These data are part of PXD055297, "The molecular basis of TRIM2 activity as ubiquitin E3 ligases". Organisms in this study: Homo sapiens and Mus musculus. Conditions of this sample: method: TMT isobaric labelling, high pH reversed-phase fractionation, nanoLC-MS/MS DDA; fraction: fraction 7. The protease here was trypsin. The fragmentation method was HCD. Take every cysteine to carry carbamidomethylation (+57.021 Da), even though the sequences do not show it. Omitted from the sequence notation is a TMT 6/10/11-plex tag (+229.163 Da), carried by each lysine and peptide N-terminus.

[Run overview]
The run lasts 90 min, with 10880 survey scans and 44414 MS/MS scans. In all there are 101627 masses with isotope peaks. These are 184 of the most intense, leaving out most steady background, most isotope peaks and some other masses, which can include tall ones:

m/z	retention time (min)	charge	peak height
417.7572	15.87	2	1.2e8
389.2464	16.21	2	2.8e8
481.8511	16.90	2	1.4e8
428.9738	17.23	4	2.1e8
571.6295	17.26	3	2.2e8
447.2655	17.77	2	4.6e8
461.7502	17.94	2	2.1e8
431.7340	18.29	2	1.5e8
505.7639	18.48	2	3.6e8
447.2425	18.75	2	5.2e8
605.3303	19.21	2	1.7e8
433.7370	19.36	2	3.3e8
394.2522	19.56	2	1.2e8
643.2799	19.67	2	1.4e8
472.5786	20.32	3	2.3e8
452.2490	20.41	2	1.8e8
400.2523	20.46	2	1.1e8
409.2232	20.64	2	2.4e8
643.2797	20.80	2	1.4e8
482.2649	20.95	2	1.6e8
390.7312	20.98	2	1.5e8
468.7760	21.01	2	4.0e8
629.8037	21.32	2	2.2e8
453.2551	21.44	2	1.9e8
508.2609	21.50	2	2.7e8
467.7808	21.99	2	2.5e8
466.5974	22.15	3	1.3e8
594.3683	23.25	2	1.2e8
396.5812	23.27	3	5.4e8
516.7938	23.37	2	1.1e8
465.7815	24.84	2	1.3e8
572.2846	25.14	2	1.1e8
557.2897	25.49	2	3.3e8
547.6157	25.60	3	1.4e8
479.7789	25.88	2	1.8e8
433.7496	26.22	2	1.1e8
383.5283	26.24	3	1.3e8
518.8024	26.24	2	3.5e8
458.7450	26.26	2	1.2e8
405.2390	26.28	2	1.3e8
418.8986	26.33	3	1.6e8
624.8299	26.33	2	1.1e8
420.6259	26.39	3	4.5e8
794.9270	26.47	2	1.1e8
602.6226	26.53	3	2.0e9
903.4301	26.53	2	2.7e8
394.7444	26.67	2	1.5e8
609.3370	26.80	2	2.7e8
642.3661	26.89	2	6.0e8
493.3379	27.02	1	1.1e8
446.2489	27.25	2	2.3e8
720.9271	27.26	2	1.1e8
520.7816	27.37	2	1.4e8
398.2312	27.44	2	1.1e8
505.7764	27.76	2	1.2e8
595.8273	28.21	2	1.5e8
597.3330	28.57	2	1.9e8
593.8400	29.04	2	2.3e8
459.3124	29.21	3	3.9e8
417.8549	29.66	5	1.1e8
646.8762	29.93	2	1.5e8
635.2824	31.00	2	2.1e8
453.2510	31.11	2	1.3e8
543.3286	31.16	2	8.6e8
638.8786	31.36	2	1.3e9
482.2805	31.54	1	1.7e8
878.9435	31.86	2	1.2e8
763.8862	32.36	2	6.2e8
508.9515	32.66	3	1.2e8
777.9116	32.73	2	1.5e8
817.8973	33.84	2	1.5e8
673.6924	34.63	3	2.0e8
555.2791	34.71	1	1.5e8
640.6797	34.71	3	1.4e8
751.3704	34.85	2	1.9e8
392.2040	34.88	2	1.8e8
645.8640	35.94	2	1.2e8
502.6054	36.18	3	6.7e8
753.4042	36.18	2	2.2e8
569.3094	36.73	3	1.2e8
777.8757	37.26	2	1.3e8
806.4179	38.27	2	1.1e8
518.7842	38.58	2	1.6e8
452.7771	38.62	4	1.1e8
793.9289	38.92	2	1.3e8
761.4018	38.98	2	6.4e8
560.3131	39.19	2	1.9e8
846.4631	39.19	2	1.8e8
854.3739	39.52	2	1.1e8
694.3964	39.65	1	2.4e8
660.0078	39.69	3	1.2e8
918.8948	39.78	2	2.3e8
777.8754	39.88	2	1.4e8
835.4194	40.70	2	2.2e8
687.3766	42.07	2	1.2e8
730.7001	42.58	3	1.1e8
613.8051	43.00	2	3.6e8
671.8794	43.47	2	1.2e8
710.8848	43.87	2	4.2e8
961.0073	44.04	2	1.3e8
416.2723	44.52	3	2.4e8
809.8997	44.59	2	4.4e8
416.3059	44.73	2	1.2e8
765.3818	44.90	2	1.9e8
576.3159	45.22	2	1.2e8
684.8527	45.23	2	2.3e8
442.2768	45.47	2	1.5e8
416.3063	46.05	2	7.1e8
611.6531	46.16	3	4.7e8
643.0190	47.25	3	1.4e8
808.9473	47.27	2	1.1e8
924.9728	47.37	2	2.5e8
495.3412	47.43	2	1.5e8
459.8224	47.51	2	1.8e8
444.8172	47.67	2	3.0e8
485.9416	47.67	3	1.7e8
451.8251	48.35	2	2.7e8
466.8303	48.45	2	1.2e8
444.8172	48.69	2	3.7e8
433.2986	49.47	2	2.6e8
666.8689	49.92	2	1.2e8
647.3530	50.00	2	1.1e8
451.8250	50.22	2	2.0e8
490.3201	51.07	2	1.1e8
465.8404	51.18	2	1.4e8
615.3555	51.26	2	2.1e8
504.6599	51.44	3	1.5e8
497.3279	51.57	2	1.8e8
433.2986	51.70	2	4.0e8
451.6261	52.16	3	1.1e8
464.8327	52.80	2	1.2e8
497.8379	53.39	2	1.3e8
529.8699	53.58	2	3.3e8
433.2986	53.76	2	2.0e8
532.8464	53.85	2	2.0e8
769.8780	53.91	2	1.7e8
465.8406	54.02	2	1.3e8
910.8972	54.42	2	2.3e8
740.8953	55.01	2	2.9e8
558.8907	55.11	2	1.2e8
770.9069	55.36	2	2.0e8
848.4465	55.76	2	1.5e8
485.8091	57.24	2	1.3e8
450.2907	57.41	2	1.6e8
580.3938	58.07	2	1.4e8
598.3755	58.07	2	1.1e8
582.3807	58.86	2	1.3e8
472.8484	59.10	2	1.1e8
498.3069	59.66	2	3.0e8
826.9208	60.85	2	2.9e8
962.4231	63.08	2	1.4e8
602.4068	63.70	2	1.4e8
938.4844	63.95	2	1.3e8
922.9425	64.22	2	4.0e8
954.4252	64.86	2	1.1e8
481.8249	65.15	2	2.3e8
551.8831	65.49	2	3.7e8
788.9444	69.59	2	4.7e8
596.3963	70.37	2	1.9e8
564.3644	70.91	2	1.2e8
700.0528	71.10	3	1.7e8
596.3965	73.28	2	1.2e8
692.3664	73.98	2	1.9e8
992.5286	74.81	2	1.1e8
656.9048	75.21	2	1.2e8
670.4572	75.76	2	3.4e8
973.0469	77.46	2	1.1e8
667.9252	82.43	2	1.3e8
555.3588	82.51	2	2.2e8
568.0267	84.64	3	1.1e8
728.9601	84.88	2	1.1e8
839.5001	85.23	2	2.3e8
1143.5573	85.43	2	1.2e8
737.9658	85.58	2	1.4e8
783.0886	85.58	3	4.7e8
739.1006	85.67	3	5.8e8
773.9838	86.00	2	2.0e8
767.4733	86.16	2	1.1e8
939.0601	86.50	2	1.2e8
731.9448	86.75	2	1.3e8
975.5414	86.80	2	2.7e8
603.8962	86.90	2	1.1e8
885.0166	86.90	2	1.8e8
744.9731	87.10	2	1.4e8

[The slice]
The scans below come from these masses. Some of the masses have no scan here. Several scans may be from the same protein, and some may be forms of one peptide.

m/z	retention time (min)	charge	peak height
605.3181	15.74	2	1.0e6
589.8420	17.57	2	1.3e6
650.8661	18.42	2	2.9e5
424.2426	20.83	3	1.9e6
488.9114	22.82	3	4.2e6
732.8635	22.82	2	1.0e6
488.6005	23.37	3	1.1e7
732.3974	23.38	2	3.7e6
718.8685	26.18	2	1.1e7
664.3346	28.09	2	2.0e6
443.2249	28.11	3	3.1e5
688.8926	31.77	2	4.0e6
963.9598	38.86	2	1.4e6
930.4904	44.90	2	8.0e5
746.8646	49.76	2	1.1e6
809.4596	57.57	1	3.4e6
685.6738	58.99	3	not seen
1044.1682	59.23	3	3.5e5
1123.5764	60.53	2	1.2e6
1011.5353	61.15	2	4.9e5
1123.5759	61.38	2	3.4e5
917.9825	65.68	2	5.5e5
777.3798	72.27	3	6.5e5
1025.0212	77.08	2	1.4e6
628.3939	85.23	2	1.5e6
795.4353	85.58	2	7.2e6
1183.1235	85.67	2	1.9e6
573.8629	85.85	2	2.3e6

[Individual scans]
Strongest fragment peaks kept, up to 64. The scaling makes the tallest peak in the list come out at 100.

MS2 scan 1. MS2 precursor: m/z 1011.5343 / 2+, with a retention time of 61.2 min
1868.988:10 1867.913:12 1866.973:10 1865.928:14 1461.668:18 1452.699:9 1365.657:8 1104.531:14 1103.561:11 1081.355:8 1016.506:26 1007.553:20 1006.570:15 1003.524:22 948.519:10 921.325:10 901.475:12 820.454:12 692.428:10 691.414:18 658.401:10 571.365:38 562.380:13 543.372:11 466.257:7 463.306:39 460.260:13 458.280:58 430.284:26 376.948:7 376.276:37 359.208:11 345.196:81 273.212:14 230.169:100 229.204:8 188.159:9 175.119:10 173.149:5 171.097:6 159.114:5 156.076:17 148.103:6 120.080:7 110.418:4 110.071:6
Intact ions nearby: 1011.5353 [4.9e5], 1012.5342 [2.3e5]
Sequences that fit:
#1 DLLSNEDSVEEVSK, very high, 99%
From: Sodium-dependent neutral amino acid transporter B(0)AT2 (Slc6a15, Q8BG16)
Peaks accounted for: {"376.276": "y1+", "463.306": "y2+", "562.380": "y3+", "691.414": "y4+", "820.454": "y5+", "1006.570": "y7+", "345.196": "b1+", "458.280": "b2+", "571.365": "b3+", "658.401": "b4+", "901.475": "b6+", "1016.506": "b7+", "1103.561": "b8+", "430.284": "a2+", "543.372": "a3+", "230.169": "whole tag"}

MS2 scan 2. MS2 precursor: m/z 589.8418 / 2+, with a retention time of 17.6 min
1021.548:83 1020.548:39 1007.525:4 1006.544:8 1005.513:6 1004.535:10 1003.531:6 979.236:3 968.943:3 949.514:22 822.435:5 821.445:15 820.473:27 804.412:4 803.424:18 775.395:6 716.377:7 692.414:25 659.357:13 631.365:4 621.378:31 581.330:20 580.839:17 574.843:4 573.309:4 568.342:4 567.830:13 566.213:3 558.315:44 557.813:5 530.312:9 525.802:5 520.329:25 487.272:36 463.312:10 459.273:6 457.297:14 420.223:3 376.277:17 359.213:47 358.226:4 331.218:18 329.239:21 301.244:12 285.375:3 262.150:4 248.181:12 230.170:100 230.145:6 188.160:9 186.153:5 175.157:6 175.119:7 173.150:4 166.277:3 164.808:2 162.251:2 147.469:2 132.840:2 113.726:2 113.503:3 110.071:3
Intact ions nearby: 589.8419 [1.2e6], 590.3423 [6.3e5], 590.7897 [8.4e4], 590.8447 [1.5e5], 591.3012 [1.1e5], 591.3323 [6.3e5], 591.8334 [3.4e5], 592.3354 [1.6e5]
Sequences that fit:
#1 EQATGSK, very high, 99%
From: Induced myeloid leukemia cell differentiation protein Mcl-1 homolog (Mcl1, P97287) (or a close relative)
Peaks accounted for: {"376.277": "y1+", "463.312": "y2+", "520.329": "y3+", "621.378": "y4+", "692.414": "y5+", "820.473": "y6+", "359.213": "b1+", "487.272": "b2+", "558.315": "b3+", "659.357": "b4+", "716.377": "b5+", "331.218": "a1+", "459.273": "a2+", "530.312": "a3+", "631.365": "a4+", "580.839": "precursor-H2O++", "581.330": "precursor-NH3++", "230.170": "whole tag"}

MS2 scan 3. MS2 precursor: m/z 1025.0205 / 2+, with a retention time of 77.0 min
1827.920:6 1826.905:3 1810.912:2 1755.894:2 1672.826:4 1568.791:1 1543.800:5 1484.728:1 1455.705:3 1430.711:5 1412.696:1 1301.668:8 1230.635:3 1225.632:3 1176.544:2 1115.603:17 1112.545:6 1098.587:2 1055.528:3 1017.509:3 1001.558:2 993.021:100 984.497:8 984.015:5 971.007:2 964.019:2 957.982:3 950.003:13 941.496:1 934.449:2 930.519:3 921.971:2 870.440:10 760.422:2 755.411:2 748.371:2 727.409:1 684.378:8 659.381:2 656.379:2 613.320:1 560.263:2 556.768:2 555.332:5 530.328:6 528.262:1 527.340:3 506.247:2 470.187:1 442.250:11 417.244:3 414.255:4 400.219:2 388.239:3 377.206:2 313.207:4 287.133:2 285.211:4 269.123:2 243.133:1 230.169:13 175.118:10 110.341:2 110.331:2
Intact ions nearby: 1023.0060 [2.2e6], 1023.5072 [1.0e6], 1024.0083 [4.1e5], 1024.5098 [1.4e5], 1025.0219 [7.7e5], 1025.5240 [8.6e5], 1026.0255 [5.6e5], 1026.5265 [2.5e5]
Sequences that fit:
#1 M[Oxidation]ELEADNAGITEILER, very high, 99%
From: Inhibitor of growth protein 3 (Ing3, Q8VEK6)
Peaks accounted for: {"175.118": "y1+", "417.244": "y3+", "530.328": "y4+", "659.381": "y5+", "760.422": "y6+", "930.519": "y8+", "1001.558": "y9+", "1115.603": "y10+", "1230.635": "y11+", "1301.668": "y12+", "1430.711": "y13+", "1543.800": "y14+", "1672.826": "y15+", "377.206": "b1+", "506.247": "b2+", "748.371": "b4+", "934.449": "b6+", "1176.544": "b9+", "287.133": "y2-NH3+", "400.219": "y3-NH3+", "1098.587": "y10-NH3+", "1412.696": "y13-H2O+", "442.250": "b2-CH4SO+", "555.332": "b3-CH4SO+", "684.378": "b4-CH4SO+", "755.411": "b5-CH4SO+", "870.440": "b6-CH4SO+", "1112.545": "b9-CH4SO+", "1225.632": "b10-CH4SO+", "1455.705": "b12-CH4SO+", "1568.791": "b13-CH4SO+", "993.021": "precursor-CH4SO++", "230.169": "whole tag"}

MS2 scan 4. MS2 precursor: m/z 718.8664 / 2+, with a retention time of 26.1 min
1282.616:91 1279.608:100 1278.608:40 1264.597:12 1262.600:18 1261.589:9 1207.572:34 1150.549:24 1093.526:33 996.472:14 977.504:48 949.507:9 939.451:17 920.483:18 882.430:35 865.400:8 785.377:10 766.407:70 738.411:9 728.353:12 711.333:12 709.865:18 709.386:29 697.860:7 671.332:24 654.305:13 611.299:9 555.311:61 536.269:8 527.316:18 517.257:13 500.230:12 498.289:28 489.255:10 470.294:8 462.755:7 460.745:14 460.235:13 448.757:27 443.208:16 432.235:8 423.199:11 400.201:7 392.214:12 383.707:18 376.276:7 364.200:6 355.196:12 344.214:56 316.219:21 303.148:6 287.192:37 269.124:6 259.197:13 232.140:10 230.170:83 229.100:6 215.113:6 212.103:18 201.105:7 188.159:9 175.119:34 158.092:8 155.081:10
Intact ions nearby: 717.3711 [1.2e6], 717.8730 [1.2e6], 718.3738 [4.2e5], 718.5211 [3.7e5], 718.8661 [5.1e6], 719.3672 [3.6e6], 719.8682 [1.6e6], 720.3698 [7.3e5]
Sequences that fit:
#1 GGPGGPGGPGGPMGR, very high, 99%
From: RNA-binding protein EWS (Ewsr1, Q61545)
Peaks accounted for: {"175.119": "y1+", "232.140": "y2+", "460.235": "y4+", "517.257": "y5+", "671.332": "y7+", "728.353": "y8+", "785.377": "y9+", "882.430": "y10+", "939.451": "y11+", "996.472": "y12+", "1093.526": "y13+", "1150.549": "y14+", "287.192": "b1+", "344.214": "b2+", "498.289": "b4+", "555.311": "b5+", "709.386": "b7+", "766.407": "b8+", "920.483": "b10+", "977.504": "b11+", "158.092": "y1-NH3+", "215.113": "y2-NH3+", "443.208": "y4-NH3+", "500.230": "y5-NH3+", "654.305": "y7-NH3+", "711.333": "y8-NH3+", "865.400": "y10-NH3+", "259.197": "a1+", "316.219": "a2+", "470.294": "a4+", "527.316": "a5+", "738.411": "a8+", "949.507": "a11+", "709.865": "precursor-H2O++", "155.081": "GP internal", "201.105": "PM-CO internal", "212.103": "GPG internal", "229.100": "PM internal", "269.124": "GPGG internal", "423.199": "PGGPGG internal", "230.170": "whole tag"}

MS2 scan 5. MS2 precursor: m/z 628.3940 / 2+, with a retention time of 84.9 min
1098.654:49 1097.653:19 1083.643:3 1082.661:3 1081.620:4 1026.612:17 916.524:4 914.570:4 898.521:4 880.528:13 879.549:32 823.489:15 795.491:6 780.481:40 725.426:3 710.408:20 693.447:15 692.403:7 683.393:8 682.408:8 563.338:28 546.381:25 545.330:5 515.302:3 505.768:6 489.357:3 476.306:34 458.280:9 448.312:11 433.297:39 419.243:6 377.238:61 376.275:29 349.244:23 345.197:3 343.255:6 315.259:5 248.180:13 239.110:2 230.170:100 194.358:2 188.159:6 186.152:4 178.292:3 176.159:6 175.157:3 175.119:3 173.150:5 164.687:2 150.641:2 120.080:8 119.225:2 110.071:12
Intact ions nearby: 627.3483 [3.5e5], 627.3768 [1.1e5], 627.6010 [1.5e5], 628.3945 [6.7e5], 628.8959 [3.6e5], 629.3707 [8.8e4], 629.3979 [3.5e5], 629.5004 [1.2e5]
Sequences that fit:
#1 FVSFLGK, very high, 99%
From: Importin subunit alpha-1 (Kpna2, P52293)
Peaks accounted for: {"376.275": "y1+", "433.297": "y2+", "546.381": "y3+", "693.447": "y4+", "780.481": "y5+", "879.549": "y6+", "377.238": "b1+", "476.306": "b2+", "563.338": "b3+", "710.408": "b4+", "823.489": "b5+", "545.330": "b3-H2O+", "692.403": "b4-H2O+", "349.244": "a1+", "448.312": "a2+", "682.408": "a4+", "795.491": "a5+", "120.080": "imm. F", "230.170": "whole tag"}

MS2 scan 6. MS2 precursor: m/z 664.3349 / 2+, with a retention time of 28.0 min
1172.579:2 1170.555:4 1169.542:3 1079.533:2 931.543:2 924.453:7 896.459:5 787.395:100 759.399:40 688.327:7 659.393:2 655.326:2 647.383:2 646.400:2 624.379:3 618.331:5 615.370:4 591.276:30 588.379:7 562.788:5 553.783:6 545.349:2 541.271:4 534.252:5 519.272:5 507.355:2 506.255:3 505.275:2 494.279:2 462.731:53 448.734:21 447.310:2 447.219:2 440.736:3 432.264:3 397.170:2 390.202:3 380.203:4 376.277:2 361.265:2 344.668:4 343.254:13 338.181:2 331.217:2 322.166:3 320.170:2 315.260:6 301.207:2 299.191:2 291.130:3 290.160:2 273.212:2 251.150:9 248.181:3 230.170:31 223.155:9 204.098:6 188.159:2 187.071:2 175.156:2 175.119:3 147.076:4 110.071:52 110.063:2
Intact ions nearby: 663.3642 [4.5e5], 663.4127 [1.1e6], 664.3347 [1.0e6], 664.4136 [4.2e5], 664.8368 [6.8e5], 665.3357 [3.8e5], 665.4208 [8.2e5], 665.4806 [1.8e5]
Sequences that fit:
#1 CGSGPVHISGQ, very high, 99%
From: Nucleophosmin (Npm1, Q61937)
Peaks accounted for: {"147.076": "y1+", "204.098": "y2+", "291.130": "y3+", "541.271": "y5+", "390.202": "b1+", "447.219": "b2+", "534.252": "b3+", "591.276": "b4+", "688.327": "b5+", "787.395": "b6+", "924.453": "b7+", "462.731": "b7++", "519.272": "b8++", "562.788": "b9++", "187.071": "y2-NH3+", "553.783": "b9-H2O++", "506.255": "a3+", "759.399": "a6+", "896.459": "a7+", "655.326": "precursor-H2O++", "223.155": "HI-CO internal", "251.150": "HI internal", "320.170": "HIS-H2O internal", "338.181": "HIS internal", "110.071": "imm. H", "230.170": "whole tag"}

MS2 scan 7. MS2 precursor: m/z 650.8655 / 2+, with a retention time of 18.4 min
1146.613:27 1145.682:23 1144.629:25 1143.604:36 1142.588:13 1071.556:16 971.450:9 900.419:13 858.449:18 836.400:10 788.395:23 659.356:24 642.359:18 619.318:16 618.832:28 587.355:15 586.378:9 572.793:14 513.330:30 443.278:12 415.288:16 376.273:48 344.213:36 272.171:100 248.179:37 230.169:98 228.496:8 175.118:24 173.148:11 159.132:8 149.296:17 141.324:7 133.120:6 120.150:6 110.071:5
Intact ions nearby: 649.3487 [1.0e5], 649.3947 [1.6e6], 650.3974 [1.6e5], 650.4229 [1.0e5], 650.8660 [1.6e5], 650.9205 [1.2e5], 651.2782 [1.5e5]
Sequences that fit:
#1 NVSEEHK, high, 95%
From: N-alpha-acetyltransferase 25, NatB auxiliary subunit (Naa25, Q8BWZ3)
Peaks accounted for: {"376.273": "y1+", "513.330": "y2+", "858.449": "y5+", "344.213": "b1+", "443.278": "b2+", "659.356": "b4+", "788.395": "b5+", "415.288": "a2+", "642.359": "precursor-NH3++", "110.071": "imm. H", "230.169": "whole tag"}

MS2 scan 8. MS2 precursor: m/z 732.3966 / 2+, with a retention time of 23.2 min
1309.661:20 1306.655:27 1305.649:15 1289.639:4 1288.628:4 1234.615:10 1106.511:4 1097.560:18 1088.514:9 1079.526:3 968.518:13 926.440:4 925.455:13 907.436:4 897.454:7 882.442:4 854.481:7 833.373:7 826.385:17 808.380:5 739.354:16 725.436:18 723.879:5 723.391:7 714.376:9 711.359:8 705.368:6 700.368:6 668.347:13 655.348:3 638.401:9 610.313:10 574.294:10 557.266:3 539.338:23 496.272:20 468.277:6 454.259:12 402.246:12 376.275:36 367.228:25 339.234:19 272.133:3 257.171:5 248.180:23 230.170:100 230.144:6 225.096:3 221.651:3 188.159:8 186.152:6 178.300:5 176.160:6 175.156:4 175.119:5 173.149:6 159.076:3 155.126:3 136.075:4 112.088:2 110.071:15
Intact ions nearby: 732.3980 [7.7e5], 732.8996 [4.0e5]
Sequences that fit:
#1 HENESVYK, very high, 99%
From: Importin subunit alpha-1 (Kpna2, P52293)
Peaks accounted for: {"376.275": "y1+", "539.338": "y2+", "638.401": "y3+", "725.436": "y4+", "854.481": "y5+", "968.518": "y6+", "1097.560": "y7+", "367.228": "b1+", "496.272": "b2+", "610.313": "b3+", "739.354": "b4+", "826.385": "b5+", "925.455": "b6+", "1088.514": "b7+", "808.380": "b5-H2O+", "907.436": "b6-H2O+", "339.234": "a1+", "468.277": "a2+", "711.359": "a4+", "897.454": "a6+", "723.391": "precursor-H2O++", "723.879": "precursor-NH3++", "110.071": "imm. H", "136.075": "imm. Y", "230.170": "whole tag"}

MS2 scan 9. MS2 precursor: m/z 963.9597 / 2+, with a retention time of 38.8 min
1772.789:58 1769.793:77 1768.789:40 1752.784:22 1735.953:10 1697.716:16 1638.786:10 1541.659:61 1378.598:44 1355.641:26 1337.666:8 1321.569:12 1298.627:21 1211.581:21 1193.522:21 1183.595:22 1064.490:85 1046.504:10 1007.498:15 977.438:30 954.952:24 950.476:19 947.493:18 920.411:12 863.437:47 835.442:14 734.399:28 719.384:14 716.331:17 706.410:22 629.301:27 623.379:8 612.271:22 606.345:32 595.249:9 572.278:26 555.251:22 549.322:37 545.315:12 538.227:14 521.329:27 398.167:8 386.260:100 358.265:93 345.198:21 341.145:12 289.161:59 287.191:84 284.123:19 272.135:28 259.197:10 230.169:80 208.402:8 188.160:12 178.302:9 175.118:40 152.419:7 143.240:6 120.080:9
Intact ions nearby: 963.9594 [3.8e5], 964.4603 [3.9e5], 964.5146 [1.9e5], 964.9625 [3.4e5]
Sequences that fit:
#1 GVYGQESGGFSGPGENR, very high, 99%
From: RNA-binding protein EWS (Ewsr1, Q61545)
Peaks accounted for: {"175.118": "y1+", "289.161": "y2+", "572.278": "y5+", "629.301": "y6+", "716.331": "y7+", "920.411": "y9+", "977.438": "y10+", "1064.490": "y11+", "1193.522": "y12+", "1321.569": "y13+", "1378.598": "y14+", "1541.659": "y15+", "287.191": "b1+", "386.260": "b2+", "549.322": "b3+", "606.345": "b4+", "734.399": "b5+", "863.437": "b6+", "950.476": "b7+", "1007.498": "b8+", "1211.581": "b10+", "1298.627": "b11+", "1355.641": "b12+", "1638.786": "b15+", "1752.784": "b16+", "272.135": "y2-NH3+", "555.251": "y5-NH3+", "612.271": "y6-NH3+", "1046.504": "b9-H2O+", "259.197": "a1+", "358.265": "a2+", "521.329": "a3+", "706.410": "a5+", "1183.595": "a10+", "954.952": "precursor-H2O++", "284.123": "PGE internal", "341.145": "GPGE internal", "398.167": "PGEN internal", "120.080": "imm. F", "230.169": "whole tag"}

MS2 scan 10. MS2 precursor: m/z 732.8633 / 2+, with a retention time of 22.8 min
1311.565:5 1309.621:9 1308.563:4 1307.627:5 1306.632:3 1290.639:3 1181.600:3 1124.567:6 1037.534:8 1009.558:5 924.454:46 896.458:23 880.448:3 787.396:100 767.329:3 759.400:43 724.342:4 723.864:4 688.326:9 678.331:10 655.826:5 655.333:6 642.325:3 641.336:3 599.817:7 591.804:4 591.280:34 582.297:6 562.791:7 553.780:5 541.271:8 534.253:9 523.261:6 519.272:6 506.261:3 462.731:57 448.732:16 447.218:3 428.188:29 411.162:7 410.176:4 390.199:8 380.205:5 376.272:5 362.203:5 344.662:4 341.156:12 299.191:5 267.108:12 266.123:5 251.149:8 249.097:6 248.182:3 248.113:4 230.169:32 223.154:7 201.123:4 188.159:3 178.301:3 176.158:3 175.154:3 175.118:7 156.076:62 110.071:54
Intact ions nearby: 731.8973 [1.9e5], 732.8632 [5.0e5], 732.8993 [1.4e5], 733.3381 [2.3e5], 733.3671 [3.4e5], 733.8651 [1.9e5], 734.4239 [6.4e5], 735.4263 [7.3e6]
Relative to scan 6, the neutral mass is about 137.06 Da heavier. Recurring here: scan 6's b3+, b4+, b5+, b6+, b7+, b7++, b8++ and b9++. Moved by the same mass: scan 6's y2+ to 341.156 (y3+ here), y3+ to 428.188 (y4+ here), y5+ to 678.331 (y6+ here).
Sequences that fit:
#1 CGSGPVHISGQH, very high, 99%
From: Nucleophosmin (Npm1, Q61937)
Peaks accounted for: {"156.076": "y1+", "341.156": "y3+", "428.188": "y4+", "541.271": "y5+", "678.331": "y6+", "390.199": "b1+", "447.218": "b2+", "534.253": "b3+", "591.280": "b4+", "688.326": "b5+", "787.396": "b6+", "924.454": "b7+", "462.731": "b7++", "1037.534": "b8+", "519.272": "b8++", "1124.567": "b9+", "562.791": "b9++", "1181.600": "b10+", "655.333": "b11++", "266.123": "y2-H2O+", "267.108": "y2-NH3+", "410.176": "y4-H2O+", "411.162": "y4-NH3+", "523.261": "y5-H2O+", "553.780": "b9-H2O++", "582.297": "b10-H2O++", "362.203": "a1+", "506.261": "a3+", "759.400": "a6+", "896.458": "a7+", "723.864": "precursor-H2O++", "724.342": "precursor-NH3++", "201.123": "IS internal", "223.154": "HI-CO internal", "251.149": "HI internal", "110.071": "imm. H", "230.169": "whole tag"}

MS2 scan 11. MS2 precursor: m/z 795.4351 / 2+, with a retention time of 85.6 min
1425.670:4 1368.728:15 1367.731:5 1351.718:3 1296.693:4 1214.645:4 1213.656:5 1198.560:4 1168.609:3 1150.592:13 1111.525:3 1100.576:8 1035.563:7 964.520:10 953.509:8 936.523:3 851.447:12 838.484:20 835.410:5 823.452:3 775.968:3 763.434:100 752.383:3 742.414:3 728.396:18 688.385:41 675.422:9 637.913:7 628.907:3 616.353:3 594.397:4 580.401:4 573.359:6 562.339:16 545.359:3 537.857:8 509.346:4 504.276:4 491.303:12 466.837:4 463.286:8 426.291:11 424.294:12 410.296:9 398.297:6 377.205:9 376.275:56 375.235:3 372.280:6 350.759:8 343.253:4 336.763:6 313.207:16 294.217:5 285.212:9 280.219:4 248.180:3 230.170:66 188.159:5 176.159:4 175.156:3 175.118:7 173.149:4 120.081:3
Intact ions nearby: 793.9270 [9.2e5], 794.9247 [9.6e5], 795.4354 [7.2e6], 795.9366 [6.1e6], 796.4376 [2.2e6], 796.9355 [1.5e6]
Sequences that fit:
#1 M[Oxidation]LFDYLADK, very high, 99%
From: Eukaryotic translation initiation factor 3 subunit E (Eif3e, P60229)
Peaks accounted for: {"376.275": "y1+", "491.303": "y2+", "562.339": "y3+", "675.422": "y4+", "838.484": "y5+", "953.509": "y6+", "1100.576": "y7+", "1213.656": "y8+", "377.205": "b1+", "752.383": "b4+", "426.291": "b2-CH4SO+", "573.359": "b3-CH4SO+", "688.385": "b4-CH4SO+", "851.447": "b5-CH4SO+", "1035.563": "b7-CH4SO+", "1150.592": "b8-CH4SO+", "763.434": "precursor-CH4SO++", "120.081": "imm. F", "230.170": "whole tag"}

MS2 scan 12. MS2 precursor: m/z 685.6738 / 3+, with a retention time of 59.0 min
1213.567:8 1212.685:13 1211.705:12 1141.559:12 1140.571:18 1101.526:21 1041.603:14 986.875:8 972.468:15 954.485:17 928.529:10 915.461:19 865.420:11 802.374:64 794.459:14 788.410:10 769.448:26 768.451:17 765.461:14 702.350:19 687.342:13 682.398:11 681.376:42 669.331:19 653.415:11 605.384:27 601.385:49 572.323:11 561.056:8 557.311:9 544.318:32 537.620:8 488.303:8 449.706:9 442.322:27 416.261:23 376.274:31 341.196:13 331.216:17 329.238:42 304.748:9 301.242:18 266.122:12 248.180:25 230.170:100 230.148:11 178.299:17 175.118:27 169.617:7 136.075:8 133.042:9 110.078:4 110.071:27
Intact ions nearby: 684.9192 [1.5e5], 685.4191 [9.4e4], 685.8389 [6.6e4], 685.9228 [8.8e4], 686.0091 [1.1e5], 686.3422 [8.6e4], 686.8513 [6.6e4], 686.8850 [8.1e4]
Sequences that fit:
#1 LNDDDLGECLHQIQR, very high, 99%
From: Cubilin (Cubn, Q9JLB4)
Peaks accounted for: {"175.118": "y1+", "416.261": "y3+", "544.318": "y4+", "681.376": "y5+", "341.196": "y5++", "794.459": "y6+", "954.485": "y7+", "572.323": "b3+", "687.342": "b4+", "802.374": "b5+", "915.461": "b6+", "972.468": "b7+", "1101.526": "b8+", "669.331": "b4-H2O+", "110.071": "imm. H", "133.042": "imm. C(cam)", "230.170": "whole tag"}

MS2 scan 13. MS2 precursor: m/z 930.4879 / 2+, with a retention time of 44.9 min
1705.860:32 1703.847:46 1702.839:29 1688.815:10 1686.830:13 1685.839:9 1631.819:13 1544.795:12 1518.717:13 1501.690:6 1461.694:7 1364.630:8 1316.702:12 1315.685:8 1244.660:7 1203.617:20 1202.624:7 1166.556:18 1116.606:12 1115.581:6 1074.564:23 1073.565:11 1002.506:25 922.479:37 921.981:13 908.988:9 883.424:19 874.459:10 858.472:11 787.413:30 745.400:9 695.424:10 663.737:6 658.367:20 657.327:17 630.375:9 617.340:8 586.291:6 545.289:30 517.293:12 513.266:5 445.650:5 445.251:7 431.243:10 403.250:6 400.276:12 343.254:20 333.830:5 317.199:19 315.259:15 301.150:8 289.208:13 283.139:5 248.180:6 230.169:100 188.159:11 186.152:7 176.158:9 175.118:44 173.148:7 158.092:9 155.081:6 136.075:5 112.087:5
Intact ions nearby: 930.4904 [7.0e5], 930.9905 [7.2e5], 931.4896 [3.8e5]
Sequences that fit:
#1 SNNLESQLQATQAAR, very high, 99%
From: Importin subunit alpha-1 (Kpna2, P52293)
Peaks accounted for: {"175.118": "y1+", "445.251": "y4+", "617.340": "y6+", "745.400": "y7+", "858.472": "y8+", "1073.565": "y10+", "1202.624": "y11+", "1315.685": "y12+", "317.199": "b1+", "431.243": "b2+", "545.289": "b3+", "658.367": "b4+", "787.413": "b5+", "874.459": "b6+", "1002.506": "b7+", "1115.581": "b8+", "1685.839": "b14+", "158.092": "y1-NH3+", "289.208": "a1+", "403.250": "a2+", "517.293": "a3+", "630.375": "a4+", "921.981": "precursor-NH3++", "283.139": "QAT-H2O internal", "301.150": "QAT internal", "112.087": "imm. R-NH3", "230.169": "whole tag", "1686.830": "b14+ isotope"}

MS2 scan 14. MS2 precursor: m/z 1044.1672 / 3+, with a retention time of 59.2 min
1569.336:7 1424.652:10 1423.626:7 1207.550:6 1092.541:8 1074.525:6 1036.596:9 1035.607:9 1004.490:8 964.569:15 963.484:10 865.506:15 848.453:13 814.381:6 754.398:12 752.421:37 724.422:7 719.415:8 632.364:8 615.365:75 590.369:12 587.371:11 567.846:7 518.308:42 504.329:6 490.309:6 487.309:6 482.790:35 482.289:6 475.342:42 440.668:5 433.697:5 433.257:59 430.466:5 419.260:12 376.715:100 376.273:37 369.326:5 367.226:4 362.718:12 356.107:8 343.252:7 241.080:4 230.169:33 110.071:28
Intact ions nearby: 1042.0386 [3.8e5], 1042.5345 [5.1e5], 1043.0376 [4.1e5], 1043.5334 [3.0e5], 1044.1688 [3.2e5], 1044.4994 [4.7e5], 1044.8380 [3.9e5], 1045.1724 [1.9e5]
Sequences that fit:
#1 ISGQHLVAVEEDAESEDEDEEDVK, very high, 99%
From: Nucleophosmin (Npm1, Q61937)
Peaks accounted for: {"376.273": "y1+", "475.342": "y2+", "590.369": "y3+", "719.415": "y4+", "848.453": "y5+", "963.484": "y6+", "1207.550": "y8+", "1423.626": "y10+", "343.252": "b1+", "487.309": "b3+", "615.365": "b4+", "752.421": "b5+", "376.715": "b5++", "865.506": "b6+", "433.257": "b6++", "964.569": "b7+", "482.790": "b7++", "1035.607": "b8+", "518.308": "b8++", "567.846": "b9++", "632.364": "b10++", "754.398": "b12++", "587.371": "a4+", "110.071": "imm. H", "230.169": "whole tag"}

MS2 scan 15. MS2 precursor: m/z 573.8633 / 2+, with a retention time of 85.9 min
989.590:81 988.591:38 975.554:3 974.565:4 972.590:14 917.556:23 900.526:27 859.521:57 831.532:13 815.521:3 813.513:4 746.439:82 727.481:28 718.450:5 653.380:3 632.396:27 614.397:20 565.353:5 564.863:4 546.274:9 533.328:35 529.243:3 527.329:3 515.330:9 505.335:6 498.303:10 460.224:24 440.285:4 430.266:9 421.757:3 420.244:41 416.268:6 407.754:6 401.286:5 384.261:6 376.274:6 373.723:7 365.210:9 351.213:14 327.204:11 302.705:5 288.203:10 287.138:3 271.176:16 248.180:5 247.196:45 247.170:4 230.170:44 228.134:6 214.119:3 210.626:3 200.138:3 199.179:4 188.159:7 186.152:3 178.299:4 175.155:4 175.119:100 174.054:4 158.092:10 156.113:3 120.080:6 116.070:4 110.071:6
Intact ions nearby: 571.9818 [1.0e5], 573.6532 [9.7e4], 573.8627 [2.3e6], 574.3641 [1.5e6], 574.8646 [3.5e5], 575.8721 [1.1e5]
Sequences that fit:
#1 W[Trp->Kynurenin]IVNLIR, high, 90%
From: Eukaryotic translation initiation factor 3 subunit E (Eif3e, P60229)
Peaks accounted for: {"175.119": "y1+", "288.203": "y2+", "401.286": "y3+", "515.330": "y4+", "614.397": "y5+", "727.481": "y6+", "420.244": "b1+", "533.328": "b2+", "632.396": "b3+", "746.439": "b4+", "859.521": "b5+", "158.092": "y1-NH3+", "271.176": "y2-NH3+", "384.261": "y3-NH3+", "498.303": "y4-NH3+", "505.335": "a2+", "831.532": "a5+", "564.863": "precursor-H2O++", "565.353": "precursor-NH3++", "200.138": "NL-CO internal", "214.119": "VN internal", "228.134": "NL internal", "327.204": "IVN internal", "440.285": "IVNL internal", "230.170": "whole tag"}

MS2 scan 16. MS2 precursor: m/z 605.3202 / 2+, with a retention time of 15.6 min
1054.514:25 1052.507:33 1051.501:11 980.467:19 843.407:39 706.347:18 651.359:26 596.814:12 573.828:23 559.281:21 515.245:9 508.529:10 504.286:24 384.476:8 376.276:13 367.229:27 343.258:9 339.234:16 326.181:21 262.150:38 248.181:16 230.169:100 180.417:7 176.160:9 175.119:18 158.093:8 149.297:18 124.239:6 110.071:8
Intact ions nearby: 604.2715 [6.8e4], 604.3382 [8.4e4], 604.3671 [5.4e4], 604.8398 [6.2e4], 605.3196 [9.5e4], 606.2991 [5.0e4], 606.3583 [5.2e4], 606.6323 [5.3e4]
Sequences that fit:
#1 HHFPAESR, very high, 99%
From: TERF1-interacting nuclear factor 2 (Tinf2, Q9QXG9)
Peaks accounted for: {"175.119": "y1+", "262.150": "y2+", "559.281": "y5+", "706.347": "y6+", "843.407": "y7+", "367.229": "b1+", "504.286": "b2+", "651.359": "b3+", "158.093": "y1-NH3+", "339.234": "a1+", "110.071": "imm. H", "230.169": "whole tag"}

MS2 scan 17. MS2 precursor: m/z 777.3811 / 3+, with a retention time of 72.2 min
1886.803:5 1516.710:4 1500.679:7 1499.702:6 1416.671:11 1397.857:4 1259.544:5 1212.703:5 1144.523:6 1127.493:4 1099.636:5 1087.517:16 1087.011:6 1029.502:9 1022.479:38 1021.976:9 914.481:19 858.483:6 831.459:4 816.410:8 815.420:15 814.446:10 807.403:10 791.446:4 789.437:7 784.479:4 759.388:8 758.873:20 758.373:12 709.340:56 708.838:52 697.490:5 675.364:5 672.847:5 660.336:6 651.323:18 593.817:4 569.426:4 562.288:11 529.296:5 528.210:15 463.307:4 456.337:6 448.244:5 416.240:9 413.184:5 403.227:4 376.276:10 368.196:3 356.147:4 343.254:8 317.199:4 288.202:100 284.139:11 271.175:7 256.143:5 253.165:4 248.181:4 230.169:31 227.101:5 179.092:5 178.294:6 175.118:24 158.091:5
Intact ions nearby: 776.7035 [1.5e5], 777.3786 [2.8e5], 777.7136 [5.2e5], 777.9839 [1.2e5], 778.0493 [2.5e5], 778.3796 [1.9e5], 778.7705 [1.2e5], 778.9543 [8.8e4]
Sequences that fit:
#1 SMNLRPEEDDVPWEDLR, very high, 99%
From: N-alpha-acetyltransferase 25, NatB auxiliary subunit (Naa25, Q8BWZ3)
Peaks accounted for: {"175.118": "y1+", "288.202": "y2+", "403.227": "y3+", "815.420": "y6+", "914.481": "y7+", "1029.502": "y8+", "1144.523": "y9+", "317.199": "b1+", "448.244": "b2+", "562.288": "b3+", "675.364": "b4+", "831.459": "b5+", "416.240": "b5++", "529.296": "b7++", "593.817": "b8++", "651.323": "b9++", "1416.671": "b10+", "708.838": "b10++", "758.373": "b11++", "1021.976": "b15++", "158.091": "y1-NH3+", "271.175": "y2-NH3+", "1127.493": "y9-NH3+", "814.446": "b5-NH3+", "227.101": "PE internal", "256.143": "PW-CO internal", "284.139": "PW internal", "356.147": "PEE internal", "413.184": "PWE internal", "528.210": "PWED internal", "230.169": "whole tag", "709.340": "b10++ isotope", "758.873": "b11++ isotope"}

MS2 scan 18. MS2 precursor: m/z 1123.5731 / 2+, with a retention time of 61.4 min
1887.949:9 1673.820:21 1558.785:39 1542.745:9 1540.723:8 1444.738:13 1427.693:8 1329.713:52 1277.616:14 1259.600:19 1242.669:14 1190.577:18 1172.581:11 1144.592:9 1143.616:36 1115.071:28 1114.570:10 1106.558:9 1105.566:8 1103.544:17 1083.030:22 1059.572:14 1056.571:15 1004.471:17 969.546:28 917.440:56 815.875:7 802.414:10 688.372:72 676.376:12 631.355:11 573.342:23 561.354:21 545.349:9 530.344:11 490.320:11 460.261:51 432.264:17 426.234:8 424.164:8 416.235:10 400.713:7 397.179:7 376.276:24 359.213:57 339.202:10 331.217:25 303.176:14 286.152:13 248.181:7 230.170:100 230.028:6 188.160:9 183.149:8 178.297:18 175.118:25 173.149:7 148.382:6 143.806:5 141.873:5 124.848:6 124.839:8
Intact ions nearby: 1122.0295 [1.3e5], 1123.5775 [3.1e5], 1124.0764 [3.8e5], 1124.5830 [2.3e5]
Sequences that fit:
#1 ETIDNN[Deamidated]SVSSPLQSLQQR, very high, 99%
From: Eukaryotic translation initiation factor 3 subunit E (Eif3e, P60229)
Peaks accounted for: {"175.118": "y1+", "303.176": "y2+", "631.355": "y5+", "969.546": "y8+", "1056.571": "y9+", "1143.616": "y10+", "1242.669": "y11+", "1329.713": "y12+", "1444.738": "y13+", "1558.785": "y14+", "1673.820": "y15+", "1887.949": "y17+", "359.213": "b1+", "460.261": "b2+", "573.342": "b3+", "688.372": "b4+", "802.414": "b5+", "917.440": "b6+", "1004.471": "b7+", "1103.544": "b8+", "1190.577": "b9+", "1277.616": "b10+", "286.152": "y2-NH3+", "1427.693": "y13-NH3+", "1172.581": "b9-H2O+", "1259.600": "b10-H2O+", "331.217": "a1+", "432.264": "a2+", "545.349": "a3+", "1114.570": "precursor-H2O++", "1115.071": "precursor-NH3++", "339.202": "PLQ internal", "426.234": "SPLQ internal", "230.170": "whole tag"}

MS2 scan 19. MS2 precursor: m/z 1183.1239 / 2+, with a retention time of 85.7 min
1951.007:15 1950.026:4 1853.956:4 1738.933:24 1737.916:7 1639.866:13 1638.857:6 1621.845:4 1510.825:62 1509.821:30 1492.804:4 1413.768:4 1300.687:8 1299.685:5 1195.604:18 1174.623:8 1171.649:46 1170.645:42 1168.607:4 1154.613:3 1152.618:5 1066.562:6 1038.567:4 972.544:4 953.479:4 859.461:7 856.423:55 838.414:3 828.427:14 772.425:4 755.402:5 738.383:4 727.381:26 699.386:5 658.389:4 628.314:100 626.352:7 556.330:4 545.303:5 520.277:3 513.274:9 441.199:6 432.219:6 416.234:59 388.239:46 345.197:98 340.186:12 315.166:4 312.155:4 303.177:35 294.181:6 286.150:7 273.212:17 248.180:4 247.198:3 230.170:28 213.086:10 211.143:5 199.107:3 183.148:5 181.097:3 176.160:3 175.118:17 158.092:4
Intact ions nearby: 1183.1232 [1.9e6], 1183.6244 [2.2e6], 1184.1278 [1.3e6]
Sequences that fit:
#1 DAPDVEPLEPTLSNIIEQR, very high, 99%
From: ATPase GET3 (Get3, O54984)
Peaks accounted for: {"175.118": "y1+", "303.177": "y2+", "432.219": "y3+", "545.303": "y4+", "658.389": "y5+", "772.425": "y6+", "859.461": "y7+", "972.544": "y8+", "1170.645": "y10+", "1299.685": "y11+", "1509.821": "y13+", "1638.857": "y14+", "1950.026": "y17+", "345.197": "b1+", "416.234": "b2+", "628.314": "b4+", "727.381": "b5+", "856.423": "b6+", "953.479": "b7+", "1066.562": "b8+", "1195.604": "b9+", "158.092": "y1-NH3+", "286.150": "y2-NH3+", "1492.804": "y13-NH3+", "1621.845": "y14-NH3+", "838.414": "b6-H2O+", "388.239": "a2+", "699.386": "a5+", "828.427": "a6+", "1038.567": "a8+", "181.097": "PT-H2O internal", "183.148": "PL-CO internal", "199.107": "PT internal", "211.143": "PL internal", "213.086": "PD internal", "312.155": "PDV internal", "315.166": "LSN internal", "340.186": "EPL internal", "441.199": "PDVE internal", "626.352": "PTLSNI internal", "230.170": "whole tag", "1171.649": "y10+ isotope", "1300.687": "y11+ isotope"}

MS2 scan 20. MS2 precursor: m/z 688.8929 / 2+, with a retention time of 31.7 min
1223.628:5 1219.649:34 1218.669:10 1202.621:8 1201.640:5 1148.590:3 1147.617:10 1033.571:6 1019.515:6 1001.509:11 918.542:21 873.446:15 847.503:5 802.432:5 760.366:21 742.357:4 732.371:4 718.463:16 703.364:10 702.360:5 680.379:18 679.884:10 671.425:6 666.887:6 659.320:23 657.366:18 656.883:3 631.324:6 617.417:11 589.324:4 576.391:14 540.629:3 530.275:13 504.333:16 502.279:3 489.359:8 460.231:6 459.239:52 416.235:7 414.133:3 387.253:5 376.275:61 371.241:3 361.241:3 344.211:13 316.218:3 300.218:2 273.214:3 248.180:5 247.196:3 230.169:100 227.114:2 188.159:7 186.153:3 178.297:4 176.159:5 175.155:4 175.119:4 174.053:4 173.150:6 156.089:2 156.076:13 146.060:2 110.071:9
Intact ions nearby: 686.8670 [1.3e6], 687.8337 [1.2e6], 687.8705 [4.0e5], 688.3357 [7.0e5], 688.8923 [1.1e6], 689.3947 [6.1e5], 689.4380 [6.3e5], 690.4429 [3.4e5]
Sequences that fit:
#1 NDAETLQK, very high, 99%
From: Condensin complex subunit 3 (NCAPG, Q9BPX3, Homo sapiens)
Peaks accounted for: {"376.275": "y1+", "504.333": "y2+", "617.417": "y3+", "718.463": "y4+", "847.503": "y5+", "918.542": "y6+", "1033.571": "y7+", "344.211": "b1+", "459.239": "b2+", "530.275": "b3+", "659.320": "b4+", "760.366": "b5+", "873.446": "b6+", "1001.509": "b7+", "742.357": "b5-H2O+", "316.218": "a1+", "502.279": "a3+", "631.324": "a4+", "732.371": "a5+", "679.884": "precursor-H2O++", "680.379": "precursor-NH3++", "230.169": "whole tag"}

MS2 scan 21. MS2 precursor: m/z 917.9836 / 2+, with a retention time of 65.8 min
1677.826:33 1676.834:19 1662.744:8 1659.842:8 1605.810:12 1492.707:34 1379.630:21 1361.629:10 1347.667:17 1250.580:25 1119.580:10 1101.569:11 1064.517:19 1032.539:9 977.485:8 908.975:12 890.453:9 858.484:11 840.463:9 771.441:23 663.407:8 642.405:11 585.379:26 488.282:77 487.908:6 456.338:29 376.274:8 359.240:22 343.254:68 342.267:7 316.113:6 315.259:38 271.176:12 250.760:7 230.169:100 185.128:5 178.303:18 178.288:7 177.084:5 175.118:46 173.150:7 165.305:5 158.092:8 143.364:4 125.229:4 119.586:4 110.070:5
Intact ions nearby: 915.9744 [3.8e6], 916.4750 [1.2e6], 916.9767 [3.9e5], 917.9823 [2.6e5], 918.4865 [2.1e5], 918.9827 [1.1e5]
Sequences that fit:
#1 LLEGESSSSLDEAIR, very high, 99%
From: Growth hormone-regulated TBC protein 1 (Grtp1, Q9D3N8)
Peaks accounted for: {"175.118": "y1+", "359.240": "y3+", "488.282": "y4+", "890.453": "y8+", "977.485": "y9+", "1064.517": "y10+", "1250.580": "y12+", "1379.630": "y13+", "1492.707": "y14+", "343.254": "b1+", "456.338": "b2+", "585.379": "b3+", "642.405": "b4+", "771.441": "b5+", "858.484": "b6+", "1032.539": "b8+", "1119.580": "b9+", "1347.667": "b11+", "158.092": "y1-NH3+", "271.176": "y2-NH3+", "1361.629": "y13-H2O+", "840.463": "b6-H2O+", "1101.569": "b9-H2O+", "315.259": "a1+", "908.975": "precursor-H2O++", "185.128": "AI internal", "316.113": "EGE internal", "230.169": "whole tag"}

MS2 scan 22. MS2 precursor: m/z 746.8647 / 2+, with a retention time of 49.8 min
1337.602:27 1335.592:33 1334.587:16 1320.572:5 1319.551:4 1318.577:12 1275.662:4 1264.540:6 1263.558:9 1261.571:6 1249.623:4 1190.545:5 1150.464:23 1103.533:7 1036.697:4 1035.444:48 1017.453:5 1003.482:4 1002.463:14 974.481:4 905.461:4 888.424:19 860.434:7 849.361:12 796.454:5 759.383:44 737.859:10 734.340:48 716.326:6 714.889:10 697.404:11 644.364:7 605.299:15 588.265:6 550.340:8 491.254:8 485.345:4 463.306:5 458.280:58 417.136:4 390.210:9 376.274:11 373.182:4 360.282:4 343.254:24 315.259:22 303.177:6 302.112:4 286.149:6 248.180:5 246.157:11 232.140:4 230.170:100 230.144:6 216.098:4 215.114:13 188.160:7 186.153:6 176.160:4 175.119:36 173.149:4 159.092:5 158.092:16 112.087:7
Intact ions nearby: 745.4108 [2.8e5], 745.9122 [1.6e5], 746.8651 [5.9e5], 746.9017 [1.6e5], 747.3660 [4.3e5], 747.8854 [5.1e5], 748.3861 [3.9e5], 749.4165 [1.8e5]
Sequences that fit:
#1 LDWDENTSAGR, very high, 99%
From: Dual specificity protein kinase CLK2 (Clk2, O35491)
Peaks accounted for: {"175.119": "y1+", "232.140": "y2+", "303.177": "y3+", "390.210": "y4+", "491.254": "y5+", "605.299": "y6+", "734.340": "y7+", "849.361": "y8+", "1035.444": "y9+", "1150.464": "y10+", "343.254": "b1+", "458.280": "b2+", "644.364": "b3+", "759.383": "b4+", "888.424": "b5+", "1002.463": "b6+", "1103.533": "b7+", "1190.545": "b8+", "1261.571": "b9+", "158.092": "y1-NH3+", "215.114": "y2-NH3+", "286.149": "y3-NH3+", "373.182": "y4-NH3+", "588.265": "y6-NH3+", "716.326": "y7-H2O+", "1017.453": "y9-H2O+", "315.259": "a1+", "860.434": "a5+", "974.481": "a6+", "737.859": "precursor-H2O++", "216.098": "NT internal", "302.112": "DW internal", "417.136": "DWD internal", "112.087": "imm. R-NH3", "159.092": "imm. W", "230.170": "whole tag"}

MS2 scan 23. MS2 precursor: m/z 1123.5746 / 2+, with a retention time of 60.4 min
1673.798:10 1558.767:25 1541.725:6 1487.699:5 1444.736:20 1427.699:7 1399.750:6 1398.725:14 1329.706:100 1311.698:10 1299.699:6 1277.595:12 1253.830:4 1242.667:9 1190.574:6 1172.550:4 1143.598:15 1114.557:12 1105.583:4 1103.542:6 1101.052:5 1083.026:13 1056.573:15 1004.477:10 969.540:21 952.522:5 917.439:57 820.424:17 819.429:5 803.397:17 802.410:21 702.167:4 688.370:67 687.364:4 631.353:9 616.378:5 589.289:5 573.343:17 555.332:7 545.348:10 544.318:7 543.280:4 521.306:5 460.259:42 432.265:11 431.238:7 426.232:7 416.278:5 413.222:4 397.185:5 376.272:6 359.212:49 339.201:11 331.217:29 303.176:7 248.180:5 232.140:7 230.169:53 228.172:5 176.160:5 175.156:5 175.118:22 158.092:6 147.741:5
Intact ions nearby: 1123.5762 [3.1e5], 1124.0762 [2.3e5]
The same precursor as scan 18. The peaks in common include scan 18's y8+, y9+, y10+, y11+, y12+, y13+, y14+ and y15+.
Sequences that fit:
#1 ETIDNN[Deamidated]SVSSPLQSLQQR, very high, 99%
From: Eukaryotic translation initiation factor 3 subunit E (Eif3e, P60229)
Peaks accounted for: {"175.118": "y1+", "303.176": "y2+", "431.238": "y3+", "544.318": "y4+", "631.353": "y5+", "969.540": "y8+", "1056.573": "y9+", "1143.598": "y10+", "1242.667": "y11+", "1329.706": "y12+", "1444.736": "y13+", "1558.767": "y14+", "1673.798": "y15+", "359.212": "b1+", "460.259": "b2+", "573.343": "b3+", "688.370": "b4+", "802.410": "b5+", "917.439": "b6+", "1004.477": "b7+", "1103.542": "b8+", "1190.574": "b9+", "1277.595": "b10+", "158.092": "y1-NH3+", "413.222": "y3-H2O+", "952.522": "y8-NH3+", "1311.698": "y12-H2O+", "1427.699": "y13-NH3+", "555.332": "b3-H2O+", "1172.550": "b9-H2O+", "331.217": "a1+", "432.265": "a2+", "545.348": "a3+", "1114.557": "precursor-H2O++", "339.201": "PLQ internal", "426.232": "SPLQ internal", "230.169": "whole tag"}

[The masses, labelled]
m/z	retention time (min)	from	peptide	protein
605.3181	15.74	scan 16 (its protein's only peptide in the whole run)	HHFPAESR	Tinf2 (rests on one peptide)
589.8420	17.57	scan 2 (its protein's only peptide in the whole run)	EQATGSK	Mcl1 (or a close relative) (rests on one peptide)
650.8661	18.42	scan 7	NVSEEHK	Naa25
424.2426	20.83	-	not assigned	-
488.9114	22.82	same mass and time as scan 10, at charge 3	CGSGPVHISGQH	Npm1
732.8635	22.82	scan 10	CGSGPVHISGQH	Npm1
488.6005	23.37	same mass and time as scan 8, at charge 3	HENESVYK	Kpna2
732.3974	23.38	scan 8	HENESVYK	Kpna2
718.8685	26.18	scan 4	GGPGGPGGPGGPMGR	Ewsr1
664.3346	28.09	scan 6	CGSGPVHISGQ	Npm1
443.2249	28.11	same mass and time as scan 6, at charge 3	CGSGPVHISGQ	Npm1
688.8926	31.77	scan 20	NDAETLQK	NCAPG
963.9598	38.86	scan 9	GVYGQESGGFSGPGENR	Ewsr1
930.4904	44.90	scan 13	SNNLESQLQATQAAR	Kpna2
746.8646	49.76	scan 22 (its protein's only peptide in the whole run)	LDWDENTSAGR	Clk2 (rests on one peptide)
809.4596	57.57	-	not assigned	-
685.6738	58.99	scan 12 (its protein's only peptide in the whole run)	LNDDDLGECLHQIQR	Cubn (rests on one peptide)
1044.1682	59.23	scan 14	ISGQHLVAVEEDAESEDEDEEDVK	Npm1
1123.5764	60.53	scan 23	ETIDNN[Deamidated]SVSSPLQSLQQR	Eif3e
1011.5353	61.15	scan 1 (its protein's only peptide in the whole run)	DLLSNEDSVEEVSK	Slc6a15 (rests on one peptide)
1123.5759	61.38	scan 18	ETIDNN[Deamidated]SVSSPLQSLQQR	Eif3e
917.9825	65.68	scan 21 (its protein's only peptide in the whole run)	LLEGESSSSLDEAIR	Grtp1 (rests on one peptide)
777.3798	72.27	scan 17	SMNLRPEEDDVPWEDLR	Naa25
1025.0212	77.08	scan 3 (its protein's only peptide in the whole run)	M[Oxidation]ELEADNAGITEILER	Ing3 (rests on one peptide)
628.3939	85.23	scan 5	FVSFLGK	Kpna2
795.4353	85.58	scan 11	M[Oxidation]LFDYLADK	Eif3e
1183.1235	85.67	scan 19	DAPDVEPLEPTLSNIIEQR	Get3
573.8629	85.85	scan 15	W[Trp->Kynurenin]IVNLIR	Eif3e

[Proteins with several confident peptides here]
- Scans 4 and 9: 2 peptides of RNA-binding protein EWS (Ewsr1, Q61545). These scans cover residues 276-292 and 471-485 of its 655 residues.
- Scans 5, 8 and 13: 3 peptides of Importin subunit alpha-1 (Kpna2, P52293). These scans cover residues 87-101, 124-130 and 479-486 of its 529 residues.
- Scans 6, 10 and 14: 3 peptides of Nucleophosmin (Npm1, Q61937). These scans cover residues 104-134 of its 292 residues.
- Scans 7 and 17: 2 peptides of N-alpha-acetyltransferase 25, NatB auxiliary subunit (Naa25, Q8BWZ3). These scans cover residues 637-653 and 670-676 of its 972 residues.
- Scans 11, 15, 18 and 23: 3 peptides of Eukaryotic translation initiation factor 3 subunit E (Eif3e, P60229). These scans cover residues 112-120, 194-211 and 370-376 of its 445 residues.